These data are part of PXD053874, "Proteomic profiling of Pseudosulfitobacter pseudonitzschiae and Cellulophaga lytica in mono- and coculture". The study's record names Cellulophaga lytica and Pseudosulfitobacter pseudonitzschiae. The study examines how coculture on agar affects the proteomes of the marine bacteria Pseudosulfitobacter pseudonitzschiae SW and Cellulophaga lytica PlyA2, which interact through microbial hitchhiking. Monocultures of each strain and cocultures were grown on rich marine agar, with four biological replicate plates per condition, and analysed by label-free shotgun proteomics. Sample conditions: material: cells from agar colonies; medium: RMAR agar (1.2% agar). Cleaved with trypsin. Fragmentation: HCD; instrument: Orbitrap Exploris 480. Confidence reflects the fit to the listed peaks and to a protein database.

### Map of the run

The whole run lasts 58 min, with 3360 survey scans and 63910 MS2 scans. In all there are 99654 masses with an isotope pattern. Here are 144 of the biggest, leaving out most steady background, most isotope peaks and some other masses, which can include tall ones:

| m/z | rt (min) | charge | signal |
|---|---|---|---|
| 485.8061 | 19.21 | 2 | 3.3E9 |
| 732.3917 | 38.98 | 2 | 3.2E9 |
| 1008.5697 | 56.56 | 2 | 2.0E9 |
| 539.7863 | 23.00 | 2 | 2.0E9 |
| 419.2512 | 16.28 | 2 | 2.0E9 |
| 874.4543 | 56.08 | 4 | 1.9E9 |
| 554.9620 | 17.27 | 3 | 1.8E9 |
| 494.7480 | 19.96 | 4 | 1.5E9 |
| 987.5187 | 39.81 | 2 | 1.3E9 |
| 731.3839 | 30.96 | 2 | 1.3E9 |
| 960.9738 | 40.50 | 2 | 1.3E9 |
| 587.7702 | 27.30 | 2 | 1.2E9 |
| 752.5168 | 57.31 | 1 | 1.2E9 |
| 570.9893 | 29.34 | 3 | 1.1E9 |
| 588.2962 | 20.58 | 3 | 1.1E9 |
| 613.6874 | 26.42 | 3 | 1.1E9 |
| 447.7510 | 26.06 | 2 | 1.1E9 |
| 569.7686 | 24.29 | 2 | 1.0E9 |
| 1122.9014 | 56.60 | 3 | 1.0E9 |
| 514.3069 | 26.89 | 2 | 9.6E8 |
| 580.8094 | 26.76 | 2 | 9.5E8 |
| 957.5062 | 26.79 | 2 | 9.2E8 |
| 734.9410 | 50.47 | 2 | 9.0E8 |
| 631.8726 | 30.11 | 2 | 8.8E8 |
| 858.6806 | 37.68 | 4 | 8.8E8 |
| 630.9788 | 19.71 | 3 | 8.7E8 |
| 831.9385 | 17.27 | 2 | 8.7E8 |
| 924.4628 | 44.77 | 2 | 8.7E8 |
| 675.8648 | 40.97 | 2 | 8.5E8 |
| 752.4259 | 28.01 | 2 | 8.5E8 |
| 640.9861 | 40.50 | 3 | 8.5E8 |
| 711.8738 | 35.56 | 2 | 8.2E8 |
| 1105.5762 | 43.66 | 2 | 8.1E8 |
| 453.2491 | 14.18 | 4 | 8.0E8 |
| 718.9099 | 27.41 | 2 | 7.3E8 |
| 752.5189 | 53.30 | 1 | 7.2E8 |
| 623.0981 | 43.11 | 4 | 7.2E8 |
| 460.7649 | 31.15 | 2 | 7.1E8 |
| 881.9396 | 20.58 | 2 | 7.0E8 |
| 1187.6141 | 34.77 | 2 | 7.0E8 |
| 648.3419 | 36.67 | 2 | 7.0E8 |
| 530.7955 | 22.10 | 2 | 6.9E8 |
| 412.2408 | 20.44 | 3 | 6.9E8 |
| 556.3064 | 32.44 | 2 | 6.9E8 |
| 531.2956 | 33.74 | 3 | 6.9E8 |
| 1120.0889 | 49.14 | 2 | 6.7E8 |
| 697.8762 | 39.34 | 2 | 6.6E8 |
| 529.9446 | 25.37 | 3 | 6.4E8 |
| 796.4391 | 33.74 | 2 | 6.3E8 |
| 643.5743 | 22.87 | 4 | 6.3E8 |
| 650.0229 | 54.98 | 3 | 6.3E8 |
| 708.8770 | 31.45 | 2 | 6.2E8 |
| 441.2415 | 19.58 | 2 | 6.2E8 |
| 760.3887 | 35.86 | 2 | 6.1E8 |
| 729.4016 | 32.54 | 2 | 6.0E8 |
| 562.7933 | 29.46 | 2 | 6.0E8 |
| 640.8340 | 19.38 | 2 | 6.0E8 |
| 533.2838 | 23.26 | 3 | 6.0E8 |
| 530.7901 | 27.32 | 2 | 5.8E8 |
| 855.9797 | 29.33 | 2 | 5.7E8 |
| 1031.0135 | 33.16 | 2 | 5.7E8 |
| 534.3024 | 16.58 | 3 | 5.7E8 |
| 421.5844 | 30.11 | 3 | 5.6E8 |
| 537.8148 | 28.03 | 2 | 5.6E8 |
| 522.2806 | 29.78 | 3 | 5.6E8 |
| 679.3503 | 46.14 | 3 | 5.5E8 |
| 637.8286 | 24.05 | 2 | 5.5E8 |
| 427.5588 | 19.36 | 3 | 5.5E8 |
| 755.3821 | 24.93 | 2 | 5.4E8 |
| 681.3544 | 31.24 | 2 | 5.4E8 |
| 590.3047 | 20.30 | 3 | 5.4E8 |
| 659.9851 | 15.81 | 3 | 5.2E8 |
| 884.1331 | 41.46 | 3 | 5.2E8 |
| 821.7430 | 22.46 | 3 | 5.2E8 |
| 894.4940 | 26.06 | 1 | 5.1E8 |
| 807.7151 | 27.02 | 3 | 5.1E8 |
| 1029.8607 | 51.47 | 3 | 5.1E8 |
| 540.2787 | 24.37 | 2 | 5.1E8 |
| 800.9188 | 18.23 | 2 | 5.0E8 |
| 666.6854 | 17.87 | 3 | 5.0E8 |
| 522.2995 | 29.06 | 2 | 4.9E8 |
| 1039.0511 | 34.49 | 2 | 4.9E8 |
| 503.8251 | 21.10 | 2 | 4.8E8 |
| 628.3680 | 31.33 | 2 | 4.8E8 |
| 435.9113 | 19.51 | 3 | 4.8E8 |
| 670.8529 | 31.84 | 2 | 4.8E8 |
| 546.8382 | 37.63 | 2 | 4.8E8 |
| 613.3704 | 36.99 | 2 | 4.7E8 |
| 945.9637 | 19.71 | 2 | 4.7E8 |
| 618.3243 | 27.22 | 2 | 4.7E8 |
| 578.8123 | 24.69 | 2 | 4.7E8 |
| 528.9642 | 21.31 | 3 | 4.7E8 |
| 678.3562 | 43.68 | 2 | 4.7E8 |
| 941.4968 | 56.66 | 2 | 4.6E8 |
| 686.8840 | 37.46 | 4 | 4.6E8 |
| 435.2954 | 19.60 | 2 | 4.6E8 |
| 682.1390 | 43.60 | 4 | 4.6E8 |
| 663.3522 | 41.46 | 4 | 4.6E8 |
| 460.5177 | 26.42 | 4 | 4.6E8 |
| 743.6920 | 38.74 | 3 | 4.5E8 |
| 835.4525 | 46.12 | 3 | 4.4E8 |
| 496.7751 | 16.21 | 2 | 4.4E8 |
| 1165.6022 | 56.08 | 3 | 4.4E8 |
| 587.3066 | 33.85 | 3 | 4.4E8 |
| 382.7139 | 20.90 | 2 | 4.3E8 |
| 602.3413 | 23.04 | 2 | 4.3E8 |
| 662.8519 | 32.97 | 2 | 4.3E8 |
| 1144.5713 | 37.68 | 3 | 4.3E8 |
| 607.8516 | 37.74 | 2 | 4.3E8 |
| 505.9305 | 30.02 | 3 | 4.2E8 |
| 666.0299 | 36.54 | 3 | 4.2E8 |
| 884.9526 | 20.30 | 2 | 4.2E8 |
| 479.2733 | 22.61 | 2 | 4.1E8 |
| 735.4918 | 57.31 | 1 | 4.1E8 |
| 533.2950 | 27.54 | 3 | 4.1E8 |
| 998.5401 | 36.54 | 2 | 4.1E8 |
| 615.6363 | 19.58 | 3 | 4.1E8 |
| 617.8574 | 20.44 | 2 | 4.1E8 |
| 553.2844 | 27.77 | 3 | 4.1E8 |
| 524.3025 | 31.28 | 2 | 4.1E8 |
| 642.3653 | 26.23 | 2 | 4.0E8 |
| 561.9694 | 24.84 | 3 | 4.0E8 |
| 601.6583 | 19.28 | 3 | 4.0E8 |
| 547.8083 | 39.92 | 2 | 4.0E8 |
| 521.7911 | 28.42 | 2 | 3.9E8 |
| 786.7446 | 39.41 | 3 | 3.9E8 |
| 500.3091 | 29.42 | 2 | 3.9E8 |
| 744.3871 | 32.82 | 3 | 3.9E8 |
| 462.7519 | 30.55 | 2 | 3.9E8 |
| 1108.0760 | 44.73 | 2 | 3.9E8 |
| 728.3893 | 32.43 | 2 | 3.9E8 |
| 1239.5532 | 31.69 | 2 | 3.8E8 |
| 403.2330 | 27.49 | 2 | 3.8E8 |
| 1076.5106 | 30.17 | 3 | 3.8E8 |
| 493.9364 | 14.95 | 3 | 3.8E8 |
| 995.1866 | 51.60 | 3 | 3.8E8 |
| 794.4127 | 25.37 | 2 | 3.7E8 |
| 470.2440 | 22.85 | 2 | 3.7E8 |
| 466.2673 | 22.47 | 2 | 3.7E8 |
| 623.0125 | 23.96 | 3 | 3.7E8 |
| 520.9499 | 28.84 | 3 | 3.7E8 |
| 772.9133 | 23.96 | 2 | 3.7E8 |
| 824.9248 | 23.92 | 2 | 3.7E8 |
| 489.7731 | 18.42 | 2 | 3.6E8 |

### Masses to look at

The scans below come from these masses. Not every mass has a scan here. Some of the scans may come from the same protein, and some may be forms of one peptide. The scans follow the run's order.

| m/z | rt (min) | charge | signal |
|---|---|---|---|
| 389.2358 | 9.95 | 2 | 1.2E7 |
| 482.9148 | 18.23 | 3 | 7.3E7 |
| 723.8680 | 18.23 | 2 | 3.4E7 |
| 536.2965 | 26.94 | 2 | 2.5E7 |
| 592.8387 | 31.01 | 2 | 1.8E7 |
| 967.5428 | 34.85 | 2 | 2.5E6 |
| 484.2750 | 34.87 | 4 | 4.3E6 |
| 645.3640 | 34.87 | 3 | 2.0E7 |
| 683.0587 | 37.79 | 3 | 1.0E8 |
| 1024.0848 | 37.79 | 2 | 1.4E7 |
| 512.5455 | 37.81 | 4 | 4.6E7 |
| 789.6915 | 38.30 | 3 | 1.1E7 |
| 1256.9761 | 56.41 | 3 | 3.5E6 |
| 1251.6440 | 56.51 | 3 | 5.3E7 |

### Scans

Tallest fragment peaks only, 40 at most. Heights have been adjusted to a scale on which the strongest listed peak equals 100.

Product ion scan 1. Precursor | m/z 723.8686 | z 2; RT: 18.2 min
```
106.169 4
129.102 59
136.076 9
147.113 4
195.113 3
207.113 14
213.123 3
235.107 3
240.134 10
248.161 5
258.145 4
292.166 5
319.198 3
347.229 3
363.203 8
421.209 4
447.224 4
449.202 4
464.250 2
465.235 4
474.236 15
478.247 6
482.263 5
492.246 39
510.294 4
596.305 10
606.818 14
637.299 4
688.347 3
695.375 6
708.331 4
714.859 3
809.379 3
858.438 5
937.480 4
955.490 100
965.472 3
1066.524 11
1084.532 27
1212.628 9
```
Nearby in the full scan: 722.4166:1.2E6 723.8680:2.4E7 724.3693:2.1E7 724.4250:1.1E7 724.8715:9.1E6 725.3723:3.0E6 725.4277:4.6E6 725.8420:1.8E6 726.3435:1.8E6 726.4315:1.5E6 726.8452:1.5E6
Identified fragments: 147.113 y1 | 248.161 y2 | 319.198 y3 | 482.263 y4 | 596.305 y5 | 695.375 y6 | 858.438 y7 | 955.490 y8 | 478.247 y8++ | 1084.532 y9 | 1212.628 y10 | 606.818 y10++ | 688.347 y11++ | 235.107 b2 | 363.203 b3 | 492.246 b4 | 965.472 b8 | 129.102 y1-H2O | 464.250 y4-H2O | 465.235 y4-NH3 | 421.209 y7-NH3++ | 937.480 y8-H2O | 1066.524 y9-H2O | 474.236 b4-H2O | 207.113 a2 | 714.859 precursor-H2O++ | 240.134 int. KE-H2O | 258.145 int. KE | 292.166 int. YK | 637.299 int. PYVNY | 708.331 int. PYVNYA | 136.076 imm Y
Putative IDs:
  AYKEPYVNYATK (prob. 0.99)
Source protein: Carbamoyl-phosphate synthase, large subunit (Celly_0164, F0RGH4)

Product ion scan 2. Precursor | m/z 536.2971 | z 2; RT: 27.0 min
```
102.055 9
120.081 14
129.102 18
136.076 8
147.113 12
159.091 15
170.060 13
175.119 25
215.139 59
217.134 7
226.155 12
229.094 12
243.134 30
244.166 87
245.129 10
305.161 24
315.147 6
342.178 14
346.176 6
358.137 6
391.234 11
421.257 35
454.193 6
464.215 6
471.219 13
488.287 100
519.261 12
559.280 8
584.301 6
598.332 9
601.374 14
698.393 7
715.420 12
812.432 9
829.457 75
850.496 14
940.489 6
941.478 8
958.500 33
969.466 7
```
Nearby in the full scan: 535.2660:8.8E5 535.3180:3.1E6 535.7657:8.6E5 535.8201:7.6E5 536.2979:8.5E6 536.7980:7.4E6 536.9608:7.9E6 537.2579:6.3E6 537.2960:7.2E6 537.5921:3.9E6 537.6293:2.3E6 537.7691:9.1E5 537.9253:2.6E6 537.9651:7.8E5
Identified fragments: 147.113 y1 | 244.166 y2 | 391.234 y3 | 488.287 y4 | 601.374 y5 | 715.420 y6 | 829.457 y7 | 958.500 y8 | 243.134 b2 | 471.219 b4 | 584.301 b5 | 129.102 y1-H2O | 226.155 y2-H2O | 698.393 y6-NH3 | 812.432 y7-NH3 | 940.489 y8-H2O | 941.478 y8-NH3 | 454.193 b4-NH3 | 215.139 a2 | 217.134 int. PF-CO | 229.094 int. NN | 245.129 int. PF | 342.178 int. NNI | 358.137 int. ENN | 102.055 imm E | 120.081 imm F
Putative IDs:
  LENNIPFPK (prob. 0.99)
Source protein: Carbamoyl-phosphate synthase, large subunit (Celly_0164, F0RGH4)

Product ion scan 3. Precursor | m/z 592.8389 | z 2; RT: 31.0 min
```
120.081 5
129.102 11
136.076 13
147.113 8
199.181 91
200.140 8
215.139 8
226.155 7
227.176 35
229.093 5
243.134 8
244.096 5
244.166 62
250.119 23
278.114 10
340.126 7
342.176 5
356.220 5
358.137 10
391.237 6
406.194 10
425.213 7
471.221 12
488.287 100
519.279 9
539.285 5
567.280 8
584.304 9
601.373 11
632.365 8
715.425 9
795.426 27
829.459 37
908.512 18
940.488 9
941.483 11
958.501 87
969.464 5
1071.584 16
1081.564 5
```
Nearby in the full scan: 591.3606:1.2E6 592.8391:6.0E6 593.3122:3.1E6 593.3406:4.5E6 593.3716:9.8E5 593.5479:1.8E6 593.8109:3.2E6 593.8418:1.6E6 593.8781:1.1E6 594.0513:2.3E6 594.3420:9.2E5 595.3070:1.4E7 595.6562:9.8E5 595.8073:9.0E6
Against scan 2, this peptide measures about 113.08 Da heavier. Shared peaks include scan 2's y1, y2, y3, y4, y5, y7 and y8. Shifted by that mass: scan 2's b2 to 356.220 (b3 here), b4 to 584.304 (b5 here).
Identified fragments: 147.113 y1 | 244.166 y2 | 391.237 y3 | 488.287 y4 | 601.373 y5 | 829.459 y7 | 958.501 y8 | 1071.584 y9 | 227.176 b2 | 356.220 b3 | 584.304 b5 | 129.102 y1-H2O | 226.155 y2-H2O | 940.488 y8-H2O | 941.483 y8-NH3 | 567.280 b5-NH3 | 199.181 a2 | 215.139 int. LE-CO | 229.093 int. NN | 243.134 int. LE | 340.126 int. ENN-H2O | 342.176 int. NNI | 358.137 int. ENN | 471.221 int. LENN | 120.081 imm F
Putative IDs:
  LLENNIPFPK (prob. 0.99)
Source protein: Carbamoyl-phosphate synthase, large subunit (Celly_0164, F0RGH4)

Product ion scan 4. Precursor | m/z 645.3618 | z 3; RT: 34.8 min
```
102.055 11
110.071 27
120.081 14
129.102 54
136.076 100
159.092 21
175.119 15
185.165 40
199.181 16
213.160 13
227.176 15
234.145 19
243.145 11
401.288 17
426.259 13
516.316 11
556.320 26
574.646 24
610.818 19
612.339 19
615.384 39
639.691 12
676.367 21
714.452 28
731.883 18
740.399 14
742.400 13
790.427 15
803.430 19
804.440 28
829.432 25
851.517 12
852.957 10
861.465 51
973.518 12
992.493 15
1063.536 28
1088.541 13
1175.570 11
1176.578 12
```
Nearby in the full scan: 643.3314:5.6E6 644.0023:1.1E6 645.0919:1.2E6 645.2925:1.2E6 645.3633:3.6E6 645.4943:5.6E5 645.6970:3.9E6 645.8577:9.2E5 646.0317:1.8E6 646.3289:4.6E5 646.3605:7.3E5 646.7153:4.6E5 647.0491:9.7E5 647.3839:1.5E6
Identified fragments: 175.119 y1 | 401.288 y3 | 516.316 y4 | 615.384 y5 | 714.452 y6 | 851.517 y7 | 426.259 y7++ | 676.367 y11++ | 740.399 y12++ | 804.440 y13++ | 861.465 y14++ | 574.646 y14+++ | 612.339 y15+++ | 213.160 b2 | 610.818 b10++ | 731.883 y12-NH3++ | 852.957 y14-NH3++ | 185.165 a2 | 639.691 precursor-NH3+++ | 199.181 int. LL-CO | 227.176 int. LL | 243.145 int. NK | 102.055 imm E | 110.071 imm H
Putative IDs:
  VINKQELEEHVVDLLR (prob. 0.99)
Source protein: Carbamoyl-phosphate synthase, large subunit (Celly_0164, F0RGH4)

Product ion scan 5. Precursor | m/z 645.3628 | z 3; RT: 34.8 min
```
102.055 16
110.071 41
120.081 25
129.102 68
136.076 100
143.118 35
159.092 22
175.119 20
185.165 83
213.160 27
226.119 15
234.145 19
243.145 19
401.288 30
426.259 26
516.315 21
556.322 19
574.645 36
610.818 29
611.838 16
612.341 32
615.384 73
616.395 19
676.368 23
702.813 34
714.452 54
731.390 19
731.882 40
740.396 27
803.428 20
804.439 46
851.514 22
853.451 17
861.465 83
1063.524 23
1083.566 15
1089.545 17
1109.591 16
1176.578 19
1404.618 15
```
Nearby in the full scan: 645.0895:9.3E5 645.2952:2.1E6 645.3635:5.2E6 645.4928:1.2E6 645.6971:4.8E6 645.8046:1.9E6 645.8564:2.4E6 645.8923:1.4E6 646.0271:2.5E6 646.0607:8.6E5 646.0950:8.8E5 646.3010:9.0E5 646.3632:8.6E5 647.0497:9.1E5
The same precursor as scan 4 and at about the same time. Recurring here: scan 4's y7, y7++, y11++, y12++, y13++, y14++, y14+++ and y15+++.
Identified fragments: 175.119 y1 | 401.288 y3 | 516.315 y4 | 615.384 y5 | 714.452 y6 | 851.514 y7 | 426.259 y7++ | 1109.591 y9 | 611.838 y10++ | 676.368 y11++ | 740.396 y12++ | 804.439 y13++ | 861.465 y14++ | 574.645 y14+++ | 612.341 y15+++ | 213.160 b2 | 1083.566 b9 | 610.818 b10++ | 731.390 y12-H2O++ | 731.882 y12-NH3++ | 185.165 a2 | 243.145 int. NK | 102.055 imm E | 110.071 imm H
Putative IDs:
  VINKQELEEHVVDLLR (prob. 0.99)
Source protein: Carbamoyl-phosphate synthase, large subunit (Celly_0164, F0RGH4)

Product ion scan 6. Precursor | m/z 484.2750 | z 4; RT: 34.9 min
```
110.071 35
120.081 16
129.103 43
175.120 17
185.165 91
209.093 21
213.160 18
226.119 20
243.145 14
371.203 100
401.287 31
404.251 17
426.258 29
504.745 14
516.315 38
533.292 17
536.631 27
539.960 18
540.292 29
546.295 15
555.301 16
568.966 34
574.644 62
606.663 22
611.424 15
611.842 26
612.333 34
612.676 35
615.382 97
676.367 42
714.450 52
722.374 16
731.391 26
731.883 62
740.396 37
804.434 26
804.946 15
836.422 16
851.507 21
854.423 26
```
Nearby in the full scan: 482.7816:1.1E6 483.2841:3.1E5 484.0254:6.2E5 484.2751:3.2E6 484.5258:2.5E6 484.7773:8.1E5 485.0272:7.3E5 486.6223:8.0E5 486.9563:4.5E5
Same neutral mass as scan 5, in a different charge state and at about the same time. The peaks in common include that scan's y7, y7++, y10++, y11++, y12++, y13++, y14+++ and y15+++.
Identified fragments: 175.120 y1 | 401.287 y3 | 516.315 y4 | 615.382 y5 | 714.450 y6 | 851.507 y7 | 426.258 y7++ | 555.301 y9++ | 611.842 y10++ | 676.367 y11++ | 740.396 y12++ | 804.434 y13++ | 536.631 y13+++ | 574.644 y14+++ | 612.333 y15+++ | 213.160 b2 | 546.295 y9-H2O++ | 731.391 y12-H2O++ | 731.883 y12-NH3++ | 185.165 a2 | 243.145 int. NK | 371.203 int. NKQ | 110.071 imm H
Putative IDs:
  VINKQELEEHVVDLLR (prob. 0.99)
Source protein: Carbamoyl-phosphate synthase, large subunit (Celly_0164, F0RGH4)

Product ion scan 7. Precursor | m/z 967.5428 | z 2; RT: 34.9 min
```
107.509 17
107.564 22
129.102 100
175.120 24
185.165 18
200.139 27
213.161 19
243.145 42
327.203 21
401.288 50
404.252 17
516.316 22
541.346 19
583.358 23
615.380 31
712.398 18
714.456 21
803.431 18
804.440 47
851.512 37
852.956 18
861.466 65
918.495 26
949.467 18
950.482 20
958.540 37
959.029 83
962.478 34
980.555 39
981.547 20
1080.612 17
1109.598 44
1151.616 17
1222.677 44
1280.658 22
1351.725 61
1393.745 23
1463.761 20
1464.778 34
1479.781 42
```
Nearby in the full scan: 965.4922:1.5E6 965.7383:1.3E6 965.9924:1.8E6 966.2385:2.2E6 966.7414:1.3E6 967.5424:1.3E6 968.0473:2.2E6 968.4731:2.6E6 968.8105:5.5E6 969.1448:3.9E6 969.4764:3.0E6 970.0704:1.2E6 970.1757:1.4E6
Same neutral mass as scan 6, at another charge and at about the same time. The peaks in common include that scan's b2, y1, y3, y4, y5, y6, y7 and y13++.
Identified fragments: 175.120 y1 | 401.288 y3 | 516.316 y4 | 615.380 y5 | 714.456 y6 | 851.512 y7 | 980.555 y8 | 1109.598 y9 | 1222.677 y10 | 1351.725 y11 | 1479.781 y12 | 804.440 y13++ | 861.466 y14++ | 213.161 b2 | 327.203 b3 | 583.358 b5 | 712.398 b6 | 852.956 y14-NH3++ | 185.165 a2 | 958.540 precursor-H2O++ | 959.029 precursor-NH3++ | 243.145 int. NK
Putative IDs:
  VINKQELEEHVVDLLR (prob. 0.99)
Source protein: Carbamoyl-phosphate synthase, large subunit (Celly_0164, F0RGH4)

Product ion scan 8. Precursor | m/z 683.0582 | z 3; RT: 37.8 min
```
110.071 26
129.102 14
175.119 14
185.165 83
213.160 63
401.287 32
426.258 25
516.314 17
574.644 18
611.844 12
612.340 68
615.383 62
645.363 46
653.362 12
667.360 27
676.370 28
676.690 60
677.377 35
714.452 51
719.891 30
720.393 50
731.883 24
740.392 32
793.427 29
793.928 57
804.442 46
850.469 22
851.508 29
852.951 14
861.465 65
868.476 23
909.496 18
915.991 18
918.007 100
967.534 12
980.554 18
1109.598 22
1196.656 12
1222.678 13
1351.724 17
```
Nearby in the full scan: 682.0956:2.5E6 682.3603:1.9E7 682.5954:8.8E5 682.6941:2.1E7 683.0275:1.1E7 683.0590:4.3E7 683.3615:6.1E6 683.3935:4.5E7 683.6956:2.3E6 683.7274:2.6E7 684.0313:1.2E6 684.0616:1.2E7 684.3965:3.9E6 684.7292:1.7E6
Relative to scan 7, this peptide measures about 113.08 Da heavier. The peaks in common include that scan's y6, y7, y8, y9, y10, y11, y13++ and y14++.
Identified fragments: 175.119 y1 | 401.287 y3 | 516.314 y4 | 615.383 y5 | 714.452 y6 | 851.508 y7 | 426.258 y7++ | 980.554 y8 | 1109.598 y9 | 1222.678 y10 | 611.844 y10++ | 1351.724 y11 | 676.370 y11++ | 740.392 y12++ | 804.442 y13++ | 861.465 y14++ | 574.644 y14+++ | 918.007 y15++ | 612.340 y15+++ | 967.534 y16++ | 645.363 y16+++ | 213.160 b2 | 1196.656 b10 | 667.360 b11++ | 731.883 y12-NH3++ | 852.951 y14-NH3++ | 909.496 y15-NH3++ | 185.165 a2 | 677.377 precursor-NH3+++ | 110.071 imm H
Putative IDs:
  IVINKQELEEHVVDLLR (prob. 0.99)
Source protein: Carbamoyl-phosphate synthase, large subunit (Celly_0164, F0RGH4)

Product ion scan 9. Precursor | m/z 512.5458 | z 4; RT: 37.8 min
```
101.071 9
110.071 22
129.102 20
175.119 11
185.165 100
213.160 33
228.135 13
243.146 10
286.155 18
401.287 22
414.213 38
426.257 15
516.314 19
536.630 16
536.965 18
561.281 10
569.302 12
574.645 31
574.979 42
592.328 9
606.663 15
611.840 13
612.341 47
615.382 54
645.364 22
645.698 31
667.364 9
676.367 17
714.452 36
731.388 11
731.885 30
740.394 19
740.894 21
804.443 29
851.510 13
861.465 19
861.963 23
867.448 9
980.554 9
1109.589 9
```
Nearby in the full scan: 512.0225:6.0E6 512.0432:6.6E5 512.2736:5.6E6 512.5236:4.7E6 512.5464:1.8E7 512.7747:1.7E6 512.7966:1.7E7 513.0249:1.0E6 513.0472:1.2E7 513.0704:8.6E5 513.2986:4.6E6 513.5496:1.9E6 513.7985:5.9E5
The same neutral mass as scan 8, at another charge and at about the same time. Shared peaks include that scan's y10++, y11++, y12++, y13++, y14++, y14+++, y15+++ and y16+++.
Identified fragments: 175.119 y1 | 401.287 y3 | 516.314 y4 | 615.382 y5 | 714.452 y6 | 851.510 y7 | 426.257 y7++ | 980.554 y8 | 1109.589 y9 | 611.840 y10++ | 676.367 y11++ | 740.394 y12++ | 804.443 y13++ | 536.630 y13+++ | 861.465 y14++ | 574.645 y14+++ | 612.341 y15+++ | 645.364 y16+++ | 213.160 b2 | 667.364 b11++ | 731.388 y12-H2O++ | 731.885 y12-NH3++ | 185.165 a2 | 228.135 int. IN | 243.146 int. NK | 101.071 imm Q | 110.071 imm H | 536.965 y13+++ 13C | 574.979 y14+++ 13C | 645.698 y16+++ 13C | 740.894 y12++ 13C | 861.963 y14++ 13C
Putative IDs:
  IVINKQELEEHVVDLLR (prob. 0.99)
Source protein: Carbamoyl-phosphate synthase, large subunit (Celly_0164, F0RGH4)

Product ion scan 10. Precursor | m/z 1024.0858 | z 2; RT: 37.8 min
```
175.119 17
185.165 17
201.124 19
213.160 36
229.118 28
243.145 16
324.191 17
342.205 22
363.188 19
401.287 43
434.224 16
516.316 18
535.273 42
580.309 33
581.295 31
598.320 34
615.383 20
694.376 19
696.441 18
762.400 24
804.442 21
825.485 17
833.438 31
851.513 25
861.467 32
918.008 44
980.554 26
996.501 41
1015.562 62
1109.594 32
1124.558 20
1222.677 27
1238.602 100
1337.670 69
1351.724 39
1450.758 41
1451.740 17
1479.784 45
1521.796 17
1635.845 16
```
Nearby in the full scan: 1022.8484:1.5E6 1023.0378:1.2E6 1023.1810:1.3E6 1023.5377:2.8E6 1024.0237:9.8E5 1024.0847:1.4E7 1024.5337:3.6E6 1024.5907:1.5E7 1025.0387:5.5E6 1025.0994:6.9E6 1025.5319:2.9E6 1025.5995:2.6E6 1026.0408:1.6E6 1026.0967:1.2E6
Same neutral mass as scan 9, in a different charge state and at about the same time. Recurring here: scan 9's y3, y4, y5, y7, y8, y9, y13++ and y14++.
Identified fragments: 175.119 y1 | 401.287 y3 | 516.316 y4 | 615.383 y5 | 851.513 y7 | 980.554 y8 | 1109.594 y9 | 1222.677 y10 | 1351.724 y11 | 1479.784 y12 | 804.442 y13++ | 861.467 y14++ | 918.008 y15++ | 213.160 b2 | 696.441 b6 | 825.485 b7 | 185.165 a2 | 1015.562 precursor-NH3++ | 243.145 int. NK
Putative IDs:
  IVINKQELEEHVVDLLR (prob. 0.99)
Source protein: Carbamoyl-phosphate synthase, large subunit (Celly_0164, F0RGH4)
Apparently also in the isolation window: EVLANALVNQYANITASEK, charge 2, m/z 1024.54; its peaks: 229.118 b2 | 342.205 b3 | 363.188 y3 | 434.224 y4 | 535.273 y5 | 598.320 b6 | 762.400 y7 | 833.438 y8 | 996.501 y9 | 1124.558 y10 | 1238.602 y11 | 1337.670 y12 | 1450.758 y13 | 1521.796 y14 | 1635.845 y15

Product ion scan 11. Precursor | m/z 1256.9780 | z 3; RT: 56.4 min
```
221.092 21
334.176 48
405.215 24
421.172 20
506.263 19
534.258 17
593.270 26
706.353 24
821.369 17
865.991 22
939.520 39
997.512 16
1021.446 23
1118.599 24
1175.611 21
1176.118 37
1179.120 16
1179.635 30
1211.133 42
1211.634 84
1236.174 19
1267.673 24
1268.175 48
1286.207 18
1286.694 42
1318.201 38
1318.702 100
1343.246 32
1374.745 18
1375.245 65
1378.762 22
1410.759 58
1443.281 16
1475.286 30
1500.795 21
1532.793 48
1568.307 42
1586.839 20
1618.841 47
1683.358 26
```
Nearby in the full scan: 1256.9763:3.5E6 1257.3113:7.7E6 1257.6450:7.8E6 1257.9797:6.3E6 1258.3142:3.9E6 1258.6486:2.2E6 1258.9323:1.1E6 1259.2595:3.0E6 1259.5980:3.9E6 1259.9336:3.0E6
Identified fragments: 593.270 y6 | 865.991 y16++ | 939.520 y17++ | 1175.611 y21++ | 1211.133 y22++ | 1267.673 y23++ | 1318.201 y24++ | 1374.745 y25++ | 221.092 b2 | 334.176 b3 | 405.215 b4 | 534.258 b5 | 706.353 b7 | 821.369 b8 | 1021.446 b10 | 506.263 a5 | 1176.118 y21++ 13C | 1211.634 y22++ 13C | 1268.175 y23++ 13C | 1318.702 y24++ 13C
Putative IDs:
  YGIAETADEALTLADELDFPLLVRPSYVLGGQGM[Oxidation]K (prob. 0.90)
Source protein: Carbamoyl-phosphate synthase, large subunit (Celly_0164, F0RGH4)

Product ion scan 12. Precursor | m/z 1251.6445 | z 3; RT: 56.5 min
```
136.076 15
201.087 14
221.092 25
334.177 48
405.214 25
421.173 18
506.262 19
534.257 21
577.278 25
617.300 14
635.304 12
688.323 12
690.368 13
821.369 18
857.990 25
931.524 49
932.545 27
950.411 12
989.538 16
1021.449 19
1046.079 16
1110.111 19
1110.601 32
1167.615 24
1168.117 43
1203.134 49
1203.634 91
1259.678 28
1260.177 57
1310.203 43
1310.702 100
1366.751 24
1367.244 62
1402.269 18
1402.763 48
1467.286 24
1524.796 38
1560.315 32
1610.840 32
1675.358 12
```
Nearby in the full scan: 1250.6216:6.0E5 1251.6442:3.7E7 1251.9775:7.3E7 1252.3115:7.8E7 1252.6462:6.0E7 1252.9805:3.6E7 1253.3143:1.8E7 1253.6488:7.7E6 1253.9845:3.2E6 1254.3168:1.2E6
Relative to scan 11, this peptide measures about 16.00 Da lighter. The peaks in common include that scan's b2, b3, b4, b5, b8 and b10. Shifted by that mass, divided by the ion's charge: that scan's y6 to 577.278, y16++ to 857.990, y17++ to 931.524, y21++ to 1167.615, y22++ to 1203.134.
Identified fragments: 577.278 y6 | 690.368 y7 | 857.990 y16++ | 931.524 y17++ | 1110.111 y20++ | 1167.615 y21++ | 1203.134 y22++ | 1259.678 y23++ | 1310.203 y24++ | 1366.751 y25++ | 1402.269 y26++ | 221.092 b2 | 334.177 b3 | 405.214 b4 | 534.257 b5 | 635.304 b6 | 821.369 b8 | 950.411 b9 | 1021.449 b10 | 617.300 b6-H2O | 506.262 a5 | 201.087 int. AE | 136.076 imm Y | 1168.117 y21++ 13C | 1203.634 y22++ 13C | 1260.177 y23++ 13C | 1310.702 y24++ 13C | 1367.244 y25++ 13C | 1402.763 y26++ 13C
Putative IDs:
  YGIAETADEALTLADELDFPLLVRPSYVLGGQGMK (prob. 0.99)
Source protein: Carbamoyl-phosphate synthase, large subunit (Celly_0164, F0RGH4)

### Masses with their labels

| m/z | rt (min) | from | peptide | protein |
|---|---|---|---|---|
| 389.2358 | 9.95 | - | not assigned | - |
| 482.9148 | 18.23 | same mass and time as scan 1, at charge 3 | AYKEPYVNYATK | Carbamoyl-phosphate synthase, large subunit (F0RGH4) |
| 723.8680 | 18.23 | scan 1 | AYKEPYVNYATK | Carbamoyl-phosphate synthase, large subunit (F0RGH4) |
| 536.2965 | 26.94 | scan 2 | LENNIPFPK | Carbamoyl-phosphate synthase, large subunit (F0RGH4) |
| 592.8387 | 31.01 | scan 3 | LLENNIPFPK | Carbamoyl-phosphate synthase, large subunit (F0RGH4) |
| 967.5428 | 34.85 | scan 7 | VINKQELEEHVVDLLR | Carbamoyl-phosphate synthase, large subunit (F0RGH4) |
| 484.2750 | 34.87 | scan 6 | VINKQELEEHVVDLLR | Carbamoyl-phosphate synthase, large subunit (F0RGH4) |
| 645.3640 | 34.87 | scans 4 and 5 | VINKQELEEHVVDLLR | Carbamoyl-phosphate synthase, large subunit (F0RGH4) |
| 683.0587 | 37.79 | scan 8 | IVINKQELEEHVVDLLR | Carbamoyl-phosphate synthase, large subunit (F0RGH4) |
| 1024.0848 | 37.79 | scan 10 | IVINKQELEEHVVDLLR | Carbamoyl-phosphate synthase, large subunit (F0RGH4) |
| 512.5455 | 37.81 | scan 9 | IVINKQELEEHVVDLLR | Carbamoyl-phosphate synthase, large subunit (F0RGH4) |
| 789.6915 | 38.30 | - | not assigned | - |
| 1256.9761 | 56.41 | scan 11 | YGIAETADEALTLADELDFPLLVRPSYVLGGQGM[Oxidation]K | Carbamoyl-phosphate synthase, large subunit (F0RGH4) |
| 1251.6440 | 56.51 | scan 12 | YGIAETADEALTLADELDFPLLVRPSYVLGGQGMK | Carbamoyl-phosphate synthase, large subunit (F0RGH4) |

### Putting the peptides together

- Scans 1, 2, 3, 4, 5, 6, 7, 8, 9, 10, 11 and 12: 6 peptides of Carbamoyl-phosphate synthase, large subunit (Celly_0164, F0RGH4). These scans cover residues 691-752 and 865-876 of its 950 residues.